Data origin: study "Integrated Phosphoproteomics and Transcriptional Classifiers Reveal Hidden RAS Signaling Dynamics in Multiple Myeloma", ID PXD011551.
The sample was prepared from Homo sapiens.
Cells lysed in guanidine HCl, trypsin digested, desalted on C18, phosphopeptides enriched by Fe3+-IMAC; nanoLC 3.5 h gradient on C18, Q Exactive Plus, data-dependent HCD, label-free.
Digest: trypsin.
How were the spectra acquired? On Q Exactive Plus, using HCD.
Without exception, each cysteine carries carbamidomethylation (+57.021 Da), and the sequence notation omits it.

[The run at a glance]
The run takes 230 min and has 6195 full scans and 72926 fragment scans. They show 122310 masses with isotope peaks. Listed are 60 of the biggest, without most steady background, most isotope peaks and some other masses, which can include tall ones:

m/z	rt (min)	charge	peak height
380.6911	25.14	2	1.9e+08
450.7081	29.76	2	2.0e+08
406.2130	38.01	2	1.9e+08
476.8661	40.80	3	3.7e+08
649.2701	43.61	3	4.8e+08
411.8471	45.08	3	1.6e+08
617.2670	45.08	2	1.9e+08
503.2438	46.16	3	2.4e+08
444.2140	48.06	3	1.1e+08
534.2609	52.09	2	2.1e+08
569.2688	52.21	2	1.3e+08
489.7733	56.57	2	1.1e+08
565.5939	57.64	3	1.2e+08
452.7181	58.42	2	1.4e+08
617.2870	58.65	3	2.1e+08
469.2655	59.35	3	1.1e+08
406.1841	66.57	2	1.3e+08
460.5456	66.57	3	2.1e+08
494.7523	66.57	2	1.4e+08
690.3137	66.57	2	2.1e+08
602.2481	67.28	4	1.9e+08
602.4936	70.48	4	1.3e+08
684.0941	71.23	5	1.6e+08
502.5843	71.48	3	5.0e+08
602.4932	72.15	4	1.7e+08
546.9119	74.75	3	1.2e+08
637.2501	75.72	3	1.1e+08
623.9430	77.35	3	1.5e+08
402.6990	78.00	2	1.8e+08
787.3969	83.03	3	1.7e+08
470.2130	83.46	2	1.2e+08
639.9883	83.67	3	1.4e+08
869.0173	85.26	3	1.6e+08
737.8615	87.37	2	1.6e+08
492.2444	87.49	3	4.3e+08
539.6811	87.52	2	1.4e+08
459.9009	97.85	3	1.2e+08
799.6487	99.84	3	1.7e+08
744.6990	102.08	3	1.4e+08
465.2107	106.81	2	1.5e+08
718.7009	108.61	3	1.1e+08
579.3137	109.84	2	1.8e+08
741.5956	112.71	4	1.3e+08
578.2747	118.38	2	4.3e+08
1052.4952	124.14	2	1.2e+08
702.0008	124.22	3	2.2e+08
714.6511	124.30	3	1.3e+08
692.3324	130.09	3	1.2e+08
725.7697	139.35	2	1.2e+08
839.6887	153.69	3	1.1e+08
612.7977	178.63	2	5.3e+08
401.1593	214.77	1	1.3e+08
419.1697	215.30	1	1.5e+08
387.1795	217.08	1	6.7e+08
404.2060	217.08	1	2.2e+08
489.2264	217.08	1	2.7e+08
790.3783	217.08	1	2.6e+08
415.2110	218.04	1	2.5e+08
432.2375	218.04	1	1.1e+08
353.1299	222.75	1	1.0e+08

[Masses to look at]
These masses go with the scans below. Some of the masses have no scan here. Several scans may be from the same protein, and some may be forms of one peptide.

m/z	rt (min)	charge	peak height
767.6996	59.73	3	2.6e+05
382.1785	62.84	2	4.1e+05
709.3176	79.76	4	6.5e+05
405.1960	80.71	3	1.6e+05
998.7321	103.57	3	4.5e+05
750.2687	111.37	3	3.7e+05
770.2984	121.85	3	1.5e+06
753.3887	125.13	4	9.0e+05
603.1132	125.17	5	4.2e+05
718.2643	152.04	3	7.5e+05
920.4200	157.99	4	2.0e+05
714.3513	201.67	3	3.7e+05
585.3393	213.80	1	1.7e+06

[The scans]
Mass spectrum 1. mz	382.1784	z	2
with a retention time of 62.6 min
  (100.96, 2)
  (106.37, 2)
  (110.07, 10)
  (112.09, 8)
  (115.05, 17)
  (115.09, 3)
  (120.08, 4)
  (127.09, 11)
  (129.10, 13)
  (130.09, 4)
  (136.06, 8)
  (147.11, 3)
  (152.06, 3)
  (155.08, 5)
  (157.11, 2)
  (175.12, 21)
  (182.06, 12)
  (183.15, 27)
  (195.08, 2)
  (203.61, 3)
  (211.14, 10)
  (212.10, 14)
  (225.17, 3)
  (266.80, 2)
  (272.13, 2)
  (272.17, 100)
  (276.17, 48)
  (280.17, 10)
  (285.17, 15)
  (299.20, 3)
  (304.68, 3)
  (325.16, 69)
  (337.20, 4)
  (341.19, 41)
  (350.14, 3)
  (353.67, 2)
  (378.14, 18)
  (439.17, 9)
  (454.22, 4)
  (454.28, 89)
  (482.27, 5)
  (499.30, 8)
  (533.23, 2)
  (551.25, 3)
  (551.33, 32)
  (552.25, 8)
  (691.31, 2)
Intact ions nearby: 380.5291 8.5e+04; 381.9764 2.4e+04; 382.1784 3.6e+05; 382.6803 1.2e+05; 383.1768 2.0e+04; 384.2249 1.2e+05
Rank 1: GGPLS(ph)PR - almost certain
Fragment assignments:
112.09 Imm-R-NH3
115.05 b2
127.09 int GP-CO
155.08 int GP
157.11 y1-H2O
175.12 y1
183.15 int PL-CO
211.14 int PL
212.10 b3
272.17 y2
276.17 y5-H3PO4++
304.68 y6-H3PO4++
325.16 y5++
341.19 y3-H3PO4
353.67 y6++
378.14 int PLS(ph)
439.17 y3
454.28 y4-H3PO4
551.33 y5-H3PO4
552.25 y4

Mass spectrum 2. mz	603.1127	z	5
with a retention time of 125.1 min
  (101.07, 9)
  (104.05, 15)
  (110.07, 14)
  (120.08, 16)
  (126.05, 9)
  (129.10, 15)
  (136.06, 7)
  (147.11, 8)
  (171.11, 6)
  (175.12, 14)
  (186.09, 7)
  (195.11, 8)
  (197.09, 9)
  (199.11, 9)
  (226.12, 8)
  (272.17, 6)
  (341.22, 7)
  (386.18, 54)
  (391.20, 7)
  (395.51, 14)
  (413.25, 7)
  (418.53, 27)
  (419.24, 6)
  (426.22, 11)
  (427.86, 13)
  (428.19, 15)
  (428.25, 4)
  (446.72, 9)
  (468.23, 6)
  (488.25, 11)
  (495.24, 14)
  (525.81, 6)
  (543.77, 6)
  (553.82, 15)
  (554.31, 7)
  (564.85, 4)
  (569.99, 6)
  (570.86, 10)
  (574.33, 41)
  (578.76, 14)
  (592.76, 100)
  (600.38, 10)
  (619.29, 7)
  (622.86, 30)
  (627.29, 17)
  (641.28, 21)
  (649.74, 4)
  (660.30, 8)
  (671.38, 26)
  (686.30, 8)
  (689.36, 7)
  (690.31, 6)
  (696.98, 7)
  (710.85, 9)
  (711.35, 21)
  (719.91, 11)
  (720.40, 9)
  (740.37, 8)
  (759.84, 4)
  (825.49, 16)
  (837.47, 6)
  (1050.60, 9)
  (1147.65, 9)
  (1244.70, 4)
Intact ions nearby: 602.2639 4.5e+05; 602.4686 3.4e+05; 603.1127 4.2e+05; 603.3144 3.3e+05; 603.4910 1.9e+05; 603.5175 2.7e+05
Rank 1: VISHDRDS(ph)PPPPPPPPPPPQPQPSLKR selected as M+1 - more likely than not; VIS(ph)HDRDSPPPPPPPPPPPQPQPSLKR selected as M+1 - less likely
These differ only in where the modification sits.
Fragment assignments under the best match:
101.07 Imm-Q
110.07 Imm-H
175.12 y1
195.11 int PP
226.12 int PQ
395.51 b10+++
413.25 y7++
419.24 b4-H2O
427.86 b11+++
428.19 b11+++ 13C
446.72 b8-H3PO4++
495.24 b9-H3PO4++
525.81 y9++
543.77 b10-H3PO4++
574.33 y10++
592.76 b10++
600.38 y5
622.86 y11++
641.28 b11++
671.38 y12++
719.91 y13++
825.49 y7
1050.60 y9
1147.65 y10
1244.70 y11

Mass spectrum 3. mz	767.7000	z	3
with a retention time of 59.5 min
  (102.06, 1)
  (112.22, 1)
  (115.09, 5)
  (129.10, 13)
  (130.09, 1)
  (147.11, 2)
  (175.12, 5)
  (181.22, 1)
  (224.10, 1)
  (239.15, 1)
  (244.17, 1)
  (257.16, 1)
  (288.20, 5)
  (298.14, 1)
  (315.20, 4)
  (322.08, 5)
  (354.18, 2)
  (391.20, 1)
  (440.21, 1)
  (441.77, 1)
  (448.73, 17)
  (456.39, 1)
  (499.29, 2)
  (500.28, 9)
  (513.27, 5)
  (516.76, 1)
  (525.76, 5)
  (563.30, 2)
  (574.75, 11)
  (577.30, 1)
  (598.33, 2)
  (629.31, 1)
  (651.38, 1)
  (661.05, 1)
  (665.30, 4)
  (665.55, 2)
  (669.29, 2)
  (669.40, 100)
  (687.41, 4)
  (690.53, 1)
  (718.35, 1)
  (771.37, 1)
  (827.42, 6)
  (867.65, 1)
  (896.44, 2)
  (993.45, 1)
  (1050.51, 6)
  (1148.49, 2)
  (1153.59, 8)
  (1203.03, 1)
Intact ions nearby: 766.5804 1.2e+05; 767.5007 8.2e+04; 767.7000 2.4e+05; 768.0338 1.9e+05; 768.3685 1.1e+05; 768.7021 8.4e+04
Rank 1: unknown

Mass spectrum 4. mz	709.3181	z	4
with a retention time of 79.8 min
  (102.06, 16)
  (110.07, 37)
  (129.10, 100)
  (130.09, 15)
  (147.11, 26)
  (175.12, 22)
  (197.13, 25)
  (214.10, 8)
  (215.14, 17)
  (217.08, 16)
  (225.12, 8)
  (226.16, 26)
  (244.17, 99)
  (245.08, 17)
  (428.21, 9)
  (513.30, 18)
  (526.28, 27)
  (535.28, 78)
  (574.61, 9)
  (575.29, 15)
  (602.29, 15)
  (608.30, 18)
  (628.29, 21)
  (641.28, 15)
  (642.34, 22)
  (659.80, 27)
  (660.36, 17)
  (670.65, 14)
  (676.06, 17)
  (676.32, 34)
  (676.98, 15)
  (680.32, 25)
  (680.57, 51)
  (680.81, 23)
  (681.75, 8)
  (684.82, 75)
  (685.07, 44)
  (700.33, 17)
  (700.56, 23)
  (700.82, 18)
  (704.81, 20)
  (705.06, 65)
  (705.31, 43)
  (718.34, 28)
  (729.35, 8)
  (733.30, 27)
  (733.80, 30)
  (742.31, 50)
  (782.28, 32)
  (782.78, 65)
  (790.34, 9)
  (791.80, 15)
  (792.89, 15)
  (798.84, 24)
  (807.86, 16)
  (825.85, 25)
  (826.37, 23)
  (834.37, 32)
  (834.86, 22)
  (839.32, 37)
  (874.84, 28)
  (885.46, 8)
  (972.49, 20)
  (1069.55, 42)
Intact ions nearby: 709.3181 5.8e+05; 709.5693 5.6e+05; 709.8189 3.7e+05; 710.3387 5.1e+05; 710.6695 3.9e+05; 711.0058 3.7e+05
Rank 1: QRGS(ph)ETGSETHESDLAPSDKEAPTPK - less likely; QRGSETGS(ph)ETHESDLAPSDKEAPTPK - less likely; QRGSET(ph)GSETHESDLAPSDKEAPTPK - less likely; QRGSETGSET(ph)HESDLAPSDKEAPTPK - less likely
These differ only in where the modification sits.
Fragment assignments under the best match:
102.06 Imm-E
110.07 Imm-H
129.10 y1-H2O
130.09 y1-NH3
147.11 y1
217.08 int SE
226.16 y2-H2O
244.17 y2
428.21 int PSDK
513.30 y5
526.28 y10-H2O++
535.28 y10++
574.61 y16+++
608.30 y17+++
628.29 int PSDKEA
641.28 b12-H3PO4++
642.34 y6
680.32 y19+++
681.75 b12-NH3++
684.82 prec-H3PO4++++
685.07 prec-H3PO4++++ 13C
704.81 prec-H2O++++
705.06 prec-NH3++++
705.31 prec-NH3++++ 13C
742.31 b14-H3PO4++
782.28 b14-H2O++
782.78 b14-NH3++
792.89 y15++
798.84 b15-H3PO4++
834.37 b16-H3PO4++
839.32 b15-NH3++
874.84 b16-NH3++
885.46 y8
972.49 y9
1069.55 y10

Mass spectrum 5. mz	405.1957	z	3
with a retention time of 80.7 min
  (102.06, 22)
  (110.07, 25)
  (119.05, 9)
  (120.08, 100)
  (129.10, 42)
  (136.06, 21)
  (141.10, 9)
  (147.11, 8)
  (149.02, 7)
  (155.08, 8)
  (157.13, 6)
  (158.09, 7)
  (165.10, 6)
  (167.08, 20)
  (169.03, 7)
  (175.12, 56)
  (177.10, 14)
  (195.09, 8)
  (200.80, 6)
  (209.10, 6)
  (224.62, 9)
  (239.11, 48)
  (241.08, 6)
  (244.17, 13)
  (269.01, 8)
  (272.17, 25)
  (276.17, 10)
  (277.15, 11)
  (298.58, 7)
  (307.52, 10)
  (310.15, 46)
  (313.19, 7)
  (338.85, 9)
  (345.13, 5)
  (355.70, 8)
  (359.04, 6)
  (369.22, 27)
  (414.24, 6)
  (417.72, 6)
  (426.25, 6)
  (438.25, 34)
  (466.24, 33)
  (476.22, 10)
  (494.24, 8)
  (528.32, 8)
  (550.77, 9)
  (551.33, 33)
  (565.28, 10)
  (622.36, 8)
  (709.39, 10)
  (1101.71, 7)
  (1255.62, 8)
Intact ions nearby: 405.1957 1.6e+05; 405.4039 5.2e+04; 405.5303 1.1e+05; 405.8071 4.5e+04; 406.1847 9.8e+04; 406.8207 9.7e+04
Rank 1: THAPSALS(ph)PPR - almost certain
Fragment assignments:
110.07 Imm-H
158.09 y1-NH3
175.12 y1
209.10 int HA
239.11 b2
272.17 y2
276.17 y5-H3PO4++
310.15 b3
369.22 y3
438.25 y4-H3PO4
466.24 a5
476.22 b5-H2O
494.24 b5
551.33 y5-H3PO4
565.28 b6
622.36 y6-H3PO4

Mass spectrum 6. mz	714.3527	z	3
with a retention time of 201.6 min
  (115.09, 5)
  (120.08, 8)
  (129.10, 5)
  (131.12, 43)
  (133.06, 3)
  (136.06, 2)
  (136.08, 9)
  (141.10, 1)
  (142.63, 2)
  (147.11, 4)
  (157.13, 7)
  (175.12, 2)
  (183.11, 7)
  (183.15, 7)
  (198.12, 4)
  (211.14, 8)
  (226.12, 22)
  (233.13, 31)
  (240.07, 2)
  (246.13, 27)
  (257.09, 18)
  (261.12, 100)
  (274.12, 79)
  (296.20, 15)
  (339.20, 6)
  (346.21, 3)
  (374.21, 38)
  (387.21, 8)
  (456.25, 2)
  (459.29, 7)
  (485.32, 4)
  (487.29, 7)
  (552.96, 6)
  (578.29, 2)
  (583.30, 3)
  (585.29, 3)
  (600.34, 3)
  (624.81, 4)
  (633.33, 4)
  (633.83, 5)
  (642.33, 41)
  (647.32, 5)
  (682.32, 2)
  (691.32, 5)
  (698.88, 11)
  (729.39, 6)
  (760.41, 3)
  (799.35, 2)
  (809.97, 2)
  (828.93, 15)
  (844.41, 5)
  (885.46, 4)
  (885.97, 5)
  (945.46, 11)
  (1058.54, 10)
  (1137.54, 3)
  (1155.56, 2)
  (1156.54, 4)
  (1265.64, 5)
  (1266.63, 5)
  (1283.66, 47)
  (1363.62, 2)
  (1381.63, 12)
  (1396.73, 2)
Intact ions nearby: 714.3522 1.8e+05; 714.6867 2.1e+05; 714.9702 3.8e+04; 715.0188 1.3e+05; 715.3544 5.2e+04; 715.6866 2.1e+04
Rank 1: LCLPYIPQLTDEDRLS(ph)K - almost certain
Fragment assignments:
129.10 y1-H2O
136.08 Imm-Y
147.11 y1
183.15 int LP-CO
198.12 int PQ-CO
211.14 int LP
226.12 int PQ
233.13 int PY-CO
246.13 a2
261.12 int PY
274.12 b2
339.20 int IPQ
374.21 int LPY
387.21 b3
485.32 y4-H3PO4
487.29 int LPYI
583.30 y4
600.34 y5-H3PO4
642.33 y11-H3PO4++
647.32 b5
682.32 y11-H2O++
691.32 y11++
698.88 y12-H3PO4++
729.39 y6-H3PO4
760.41 b6
828.93 y14-H3PO4++
844.41 y7-H3PO4
945.46 y8-H3PO4
1058.54 y9-H3PO4
1283.66 y11-H3PO4
1363.62 y11-H2O
1381.63 y11

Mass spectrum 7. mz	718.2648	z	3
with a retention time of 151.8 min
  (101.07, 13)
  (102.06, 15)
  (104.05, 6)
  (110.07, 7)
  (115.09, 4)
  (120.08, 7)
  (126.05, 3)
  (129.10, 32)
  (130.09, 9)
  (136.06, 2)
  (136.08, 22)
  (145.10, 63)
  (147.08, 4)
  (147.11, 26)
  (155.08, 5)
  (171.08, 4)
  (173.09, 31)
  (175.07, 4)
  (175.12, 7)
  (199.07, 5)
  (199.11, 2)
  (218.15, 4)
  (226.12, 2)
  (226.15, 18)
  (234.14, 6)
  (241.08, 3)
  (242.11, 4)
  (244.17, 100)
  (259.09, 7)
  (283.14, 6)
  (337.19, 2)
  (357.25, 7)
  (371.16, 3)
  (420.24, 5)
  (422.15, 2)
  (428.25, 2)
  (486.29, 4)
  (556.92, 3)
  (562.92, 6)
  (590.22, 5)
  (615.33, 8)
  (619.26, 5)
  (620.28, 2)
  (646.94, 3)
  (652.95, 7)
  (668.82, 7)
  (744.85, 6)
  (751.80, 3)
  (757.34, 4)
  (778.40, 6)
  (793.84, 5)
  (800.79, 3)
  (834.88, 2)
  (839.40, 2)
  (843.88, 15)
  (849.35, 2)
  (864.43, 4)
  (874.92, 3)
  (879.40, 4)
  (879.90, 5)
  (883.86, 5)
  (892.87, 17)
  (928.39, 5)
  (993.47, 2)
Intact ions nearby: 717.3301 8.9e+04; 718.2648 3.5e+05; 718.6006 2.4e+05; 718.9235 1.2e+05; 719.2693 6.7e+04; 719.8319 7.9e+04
Rank 1: TAS(ph)ETRS(ph)EGS(ph)EYEEIPK - about even; TAS(ph)ET(ph)RSEGS(ph)EYEEIPK - less likely; TAS(ph)ET(ph)RS(ph)EGSEYEEIPK - less likely
These differ only in where the modification sits.
Fragment assignments under the best match:
102.06 Imm-E
129.10 y1-H2O
130.09 y1-NH3
136.08 Imm-Y
145.10 a2
147.11 y1
155.08 b2-H2O
173.09 b2
226.15 y2-H2O
241.08 int EE-H2O
242.11 b3-H3PO4
244.17 y2
259.09 int EE
357.25 y3
371.16 b4-H3PO4
422.15 int EYE
486.29 y4
615.33 y5
778.40 y6
793.84 y13-H3PO4++

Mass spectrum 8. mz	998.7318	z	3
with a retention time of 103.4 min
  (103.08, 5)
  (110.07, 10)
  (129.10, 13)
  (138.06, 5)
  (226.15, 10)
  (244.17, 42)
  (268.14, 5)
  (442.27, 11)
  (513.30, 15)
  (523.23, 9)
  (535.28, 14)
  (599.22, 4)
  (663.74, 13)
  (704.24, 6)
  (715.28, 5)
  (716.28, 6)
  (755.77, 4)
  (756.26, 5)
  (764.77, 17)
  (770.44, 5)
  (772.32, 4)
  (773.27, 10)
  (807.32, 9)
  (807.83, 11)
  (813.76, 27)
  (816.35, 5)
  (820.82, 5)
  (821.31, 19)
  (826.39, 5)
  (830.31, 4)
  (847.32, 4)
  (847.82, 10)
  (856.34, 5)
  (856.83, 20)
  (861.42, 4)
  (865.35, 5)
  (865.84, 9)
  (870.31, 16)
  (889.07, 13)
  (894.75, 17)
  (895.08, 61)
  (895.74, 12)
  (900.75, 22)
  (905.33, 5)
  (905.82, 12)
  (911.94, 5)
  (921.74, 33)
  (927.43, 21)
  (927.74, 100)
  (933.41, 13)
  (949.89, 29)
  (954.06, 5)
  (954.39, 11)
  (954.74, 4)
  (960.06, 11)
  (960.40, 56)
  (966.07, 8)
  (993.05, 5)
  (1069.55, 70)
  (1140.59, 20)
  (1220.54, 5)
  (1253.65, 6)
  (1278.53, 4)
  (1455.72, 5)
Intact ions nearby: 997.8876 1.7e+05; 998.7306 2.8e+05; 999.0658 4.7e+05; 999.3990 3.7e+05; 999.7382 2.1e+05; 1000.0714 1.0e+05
Rank 1: QRGS(ph)ET(ph)GS(ph)ETHESDLAPSDKEAPTPK - less likely; QRGS(ph)ETGS(ph)ET(ph)HESDLAPSDKEAPTPK - less likely; QRGS(ph)ET(ph)GSET(ph)HESDLAPSDKEAPTPK - less likely; QRGSET(ph)GS(ph)ET(ph)HESDLAPSDKEAPTPK - less likely
These differ only in where the modification sits.
Fragment assignments under the best match:
110.07 Imm-H
129.10 y1-H2O
226.15 y2-H2O
244.17 y2
268.14 b2-NH3
442.27 y4
513.30 y5
535.28 y10++
770.44 y7
861.42 y16++
911.94 y17++
966.07 prec-H3PO4+++
993.05 prec-NH3+++
1069.55 y10
1140.59 y11
1455.72 y14

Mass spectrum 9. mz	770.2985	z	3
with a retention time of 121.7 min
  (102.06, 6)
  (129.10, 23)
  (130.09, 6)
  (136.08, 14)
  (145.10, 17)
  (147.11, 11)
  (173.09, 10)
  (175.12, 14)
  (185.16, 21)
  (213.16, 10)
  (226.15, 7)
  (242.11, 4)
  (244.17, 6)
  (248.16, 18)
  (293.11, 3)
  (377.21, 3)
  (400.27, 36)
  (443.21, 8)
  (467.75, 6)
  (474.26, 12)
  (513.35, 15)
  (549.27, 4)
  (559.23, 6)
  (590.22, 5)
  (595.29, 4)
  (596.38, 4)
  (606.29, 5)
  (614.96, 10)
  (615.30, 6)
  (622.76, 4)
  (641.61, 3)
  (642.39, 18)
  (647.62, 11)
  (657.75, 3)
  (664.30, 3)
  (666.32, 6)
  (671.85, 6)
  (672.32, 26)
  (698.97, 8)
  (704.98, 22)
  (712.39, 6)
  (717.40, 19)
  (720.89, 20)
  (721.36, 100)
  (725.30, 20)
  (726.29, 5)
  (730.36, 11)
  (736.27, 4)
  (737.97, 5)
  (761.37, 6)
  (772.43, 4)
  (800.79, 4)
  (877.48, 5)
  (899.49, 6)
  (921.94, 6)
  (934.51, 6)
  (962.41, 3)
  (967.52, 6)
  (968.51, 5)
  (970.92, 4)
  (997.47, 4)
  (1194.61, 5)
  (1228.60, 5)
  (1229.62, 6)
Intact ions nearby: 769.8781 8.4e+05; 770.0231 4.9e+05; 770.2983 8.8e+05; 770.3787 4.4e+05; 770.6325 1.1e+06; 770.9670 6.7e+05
Rank 1: TAS(ph)ETRS(ph)EGS(ph)EYEEIPKR - about even; TAS(ph)ET(ph)RSEGS(ph)EYEEIPKR - less likely; TAS(ph)ET(ph)RS(ph)EGSEYEEIPKR - less likely; TASET(ph)RS(ph)EGS(ph)EYEEIPKR - less likely
These differ only in where the modification sits.
Fragment assignments under the best match:
102.06 Imm-E
136.08 Imm-Y
145.10 a2
173.09 b2
175.12 y1
242.11 b3-H3PO4
377.21 y6-H2O++
400.27 y3
467.75 y7++
513.35 y4
595.29 y10-H3PO4++
642.39 y5
726.29 b6
934.51 y7

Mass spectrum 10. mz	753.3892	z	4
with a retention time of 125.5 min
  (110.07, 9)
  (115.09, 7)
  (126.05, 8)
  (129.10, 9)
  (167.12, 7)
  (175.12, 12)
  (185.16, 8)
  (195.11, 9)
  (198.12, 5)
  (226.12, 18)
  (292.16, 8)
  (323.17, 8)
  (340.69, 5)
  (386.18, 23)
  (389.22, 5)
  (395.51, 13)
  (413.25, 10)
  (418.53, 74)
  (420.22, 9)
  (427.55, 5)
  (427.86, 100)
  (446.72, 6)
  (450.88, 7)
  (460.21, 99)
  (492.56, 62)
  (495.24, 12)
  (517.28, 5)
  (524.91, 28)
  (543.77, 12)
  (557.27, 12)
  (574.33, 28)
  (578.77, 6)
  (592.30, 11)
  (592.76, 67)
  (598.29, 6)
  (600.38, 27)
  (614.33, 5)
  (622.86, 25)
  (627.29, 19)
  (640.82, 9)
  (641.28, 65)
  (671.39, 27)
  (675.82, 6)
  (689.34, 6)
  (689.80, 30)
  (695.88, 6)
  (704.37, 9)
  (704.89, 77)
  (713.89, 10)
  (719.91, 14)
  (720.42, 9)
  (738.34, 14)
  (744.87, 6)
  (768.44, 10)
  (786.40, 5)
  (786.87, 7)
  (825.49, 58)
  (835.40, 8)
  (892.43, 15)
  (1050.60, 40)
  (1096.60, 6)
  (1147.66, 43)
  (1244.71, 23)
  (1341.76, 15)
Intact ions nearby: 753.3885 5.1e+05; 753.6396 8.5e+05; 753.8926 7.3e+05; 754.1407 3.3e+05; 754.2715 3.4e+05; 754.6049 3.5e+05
Rank 1: VISHDRDS(ph)PPPPPPPPPPPQPQPSLKR - more likely than not; VIS(ph)HDRDSPPPPPPPPPPPQPQPSLKR - less likely
These differ only in where the modification sits.
Fragment assignments under the best match:
110.07 Imm-H
167.12 int PP-CO
175.12 y1
185.16 a2
195.11 int PP
198.12 int PQ-CO
226.12 int PQ
292.16 int PPP
323.17 int PPQ
389.22 int PPPP
395.51 b10+++
413.25 y7++
420.22 int PPPQ
427.86 b11+++
446.72 b8-H3PO4++
460.21 b12+++
492.56 b13+++
495.24 b9-H3PO4++
517.28 int PPPPQ
524.91 b14+++
543.77 b10-H3PO4++
557.27 b15+++
574.33 y10++
592.30 b11-H3PO4++
592.76 b10++
600.38 y5
614.33 int PPPPPQ
622.86 y11++
640.82 b12-H3PO4++
641.28 b11++
671.39 y12++
689.34 b13-H3PO4++
719.91 y13++
738.34 b13++
768.44 y14++
786.40 b15-H3PO4++
786.87 b14++
825.49 y7
835.40 b15++
892.43 b8-H3PO4
1050.60 y9
1147.66 y10
1244.71 y11
1341.76 y12

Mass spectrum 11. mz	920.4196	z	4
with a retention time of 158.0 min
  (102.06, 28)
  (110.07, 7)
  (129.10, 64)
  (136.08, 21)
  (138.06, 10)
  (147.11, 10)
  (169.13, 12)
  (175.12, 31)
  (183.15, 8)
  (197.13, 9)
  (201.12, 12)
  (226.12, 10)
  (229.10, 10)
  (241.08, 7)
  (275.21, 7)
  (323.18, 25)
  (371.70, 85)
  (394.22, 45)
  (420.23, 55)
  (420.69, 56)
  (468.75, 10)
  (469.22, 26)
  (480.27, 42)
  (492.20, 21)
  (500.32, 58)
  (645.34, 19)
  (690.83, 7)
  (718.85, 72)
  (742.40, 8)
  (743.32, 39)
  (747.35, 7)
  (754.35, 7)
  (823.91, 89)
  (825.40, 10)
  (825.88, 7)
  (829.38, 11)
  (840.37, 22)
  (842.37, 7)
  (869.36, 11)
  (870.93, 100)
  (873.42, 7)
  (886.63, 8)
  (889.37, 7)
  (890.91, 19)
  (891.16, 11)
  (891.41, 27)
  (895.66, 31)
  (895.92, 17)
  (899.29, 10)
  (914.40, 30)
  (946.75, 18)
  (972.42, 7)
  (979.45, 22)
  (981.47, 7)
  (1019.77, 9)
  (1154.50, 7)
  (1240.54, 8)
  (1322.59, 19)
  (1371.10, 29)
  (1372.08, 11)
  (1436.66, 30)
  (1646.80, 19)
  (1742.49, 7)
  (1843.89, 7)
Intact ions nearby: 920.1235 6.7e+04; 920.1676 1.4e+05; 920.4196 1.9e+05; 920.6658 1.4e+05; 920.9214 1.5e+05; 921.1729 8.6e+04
Rank 1: GPRT(ph)PPGPPPPDDDEDDPVPLPVSGDKEEDAPHR selected as M+1 - highly likely
Fragment assignments:
102.06 Imm-E
110.07 Imm-H
169.13 int PV-CO
175.12 y1
197.13 int PV
323.18 b7-H3PO4++
371.70 b8-H3PO4++
394.22 b4-H3PO4
420.23 b9-H3PO4++
420.69 b8++
468.75 b10-H3PO4++
469.22 b9++
480.27 y4
492.20 b4
645.34 b7-H3PO4
718.85 y13++
742.40 b8-H3PO4
743.32 b7
754.35 b15-H3PO4++
823.91 y15++
840.37 b8
869.36 b17-H3PO4++
895.66 prec-H3PO4++++
895.92 prec-H3PO4++++ 13C
914.40 y25+++
946.75 y26+++
981.47 y8
1240.54 y11
1322.59 y24++
1371.10 y25++
1436.66 y13
1646.80 y15

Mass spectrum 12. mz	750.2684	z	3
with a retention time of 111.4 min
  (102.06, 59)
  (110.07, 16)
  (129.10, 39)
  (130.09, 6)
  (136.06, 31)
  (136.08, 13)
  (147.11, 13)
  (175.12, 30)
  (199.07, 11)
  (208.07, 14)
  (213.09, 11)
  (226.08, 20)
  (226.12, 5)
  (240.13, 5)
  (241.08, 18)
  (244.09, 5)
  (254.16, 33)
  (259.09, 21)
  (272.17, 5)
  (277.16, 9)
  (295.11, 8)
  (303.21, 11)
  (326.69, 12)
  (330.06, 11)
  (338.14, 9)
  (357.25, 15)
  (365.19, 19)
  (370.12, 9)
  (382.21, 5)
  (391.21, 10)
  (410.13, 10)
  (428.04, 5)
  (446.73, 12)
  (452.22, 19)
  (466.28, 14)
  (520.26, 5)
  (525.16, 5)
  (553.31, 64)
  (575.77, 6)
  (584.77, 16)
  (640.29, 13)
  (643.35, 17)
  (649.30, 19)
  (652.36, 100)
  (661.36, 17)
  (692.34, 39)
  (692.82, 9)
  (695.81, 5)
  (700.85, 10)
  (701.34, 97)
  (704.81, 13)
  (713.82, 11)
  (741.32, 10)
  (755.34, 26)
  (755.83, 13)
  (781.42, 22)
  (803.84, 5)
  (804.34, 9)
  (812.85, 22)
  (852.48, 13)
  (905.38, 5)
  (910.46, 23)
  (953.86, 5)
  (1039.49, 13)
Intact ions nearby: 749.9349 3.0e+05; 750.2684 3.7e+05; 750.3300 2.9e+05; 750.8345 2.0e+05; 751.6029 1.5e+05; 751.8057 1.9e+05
Rank 1: ENS(ph)DDT(ph)EEEEEEVSYKR selected as M+1 - almost certain
Fragment assignments:
102.06 a1
136.08 Imm-Y
175.12 y1
226.08 b2-H2O
241.08 int EE-H2O
244.09 b2
259.09 int EE
277.16 y4++
303.21 y2
326.69 y5++
382.21 y6-H2O++
391.21 y6++
446.73 y7-H2O++
466.28 y3
520.26 y8++
553.31 y4
575.77 y9-H2O++
584.77 y9++
640.29 y10-H2O++
649.30 y10++
704.81 y11-H2O++
713.82 y11++
755.34 y12-H3PO4++
781.42 y6
804.34 y12++
812.85 y13-H3PO4++
910.46 y7
953.86 y15-H3PO4++
1039.49 y8

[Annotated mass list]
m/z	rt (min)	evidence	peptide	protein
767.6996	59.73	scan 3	not assigned	-
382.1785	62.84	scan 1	GGPLS(ph)PR	TNRC18
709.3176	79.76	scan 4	QRGS(ph)ETGSETHESDLAPSDKEAPTPK (site uncertain)	PRRC2A
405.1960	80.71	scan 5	THAPSALS(ph)PPR	TNRC18
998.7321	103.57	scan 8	QRGS(ph)ET(ph)GS(ph)ETHESDLAPSDKEAPTPK (only a guess)	PRRC2A, if the peptide is right
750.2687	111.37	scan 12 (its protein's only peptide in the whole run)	ENS(ph)DDT(ph)EEEEEEVSYKR selected as M+1	ZNF652 (rests on one peptide)
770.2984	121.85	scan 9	TAS(ph)ETRS(ph)EGS(ph)EYEEIPKR (site uncertain)	PRRC2A
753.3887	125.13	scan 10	VISHDRDS(ph)PPPPPPPPPPPQPQPSLKR (site uncertain)	VIRMA
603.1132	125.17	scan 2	VISHDRDS(ph)PPPPPPPPPPPQPQPSLKR selected as M+1 (site uncertain)	VIRMA
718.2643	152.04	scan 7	TAS(ph)ETRS(ph)EGS(ph)EYEEIPK (site uncertain)	PRRC2A
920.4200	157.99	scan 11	GPRT(ph)PPGPPPPDDDEDDPVPLPVSGDKEEDAPHR selected as M+1	VIRMA
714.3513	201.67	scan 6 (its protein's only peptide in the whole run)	LCLPYIPQLTDEDRLS(ph)K	EFR3B (rests on one peptide)
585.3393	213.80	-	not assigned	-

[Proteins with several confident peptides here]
- Scans 1 and 5: 2 peptides of Trinucleotide repeat-containing gene 18 protein (TNRC18, O15417). These scans cover residues 1533-1543 and 2029-2035 of its 2968 residues.
- Scans 2, 10 and 11: 2 peptides of Protein virilizer homolog (VIRMA, Q69YN4). These scans cover residues 131-157 and 181-214 of its 1812 residues.
- Scans 4, 7 and 9: 3 peptides of Protein PRRC2A (PRRC2A, P48634). These scans cover residues 1083-1100 and 1103-1128 of its 2157 residues. Scan 8 may belong here too.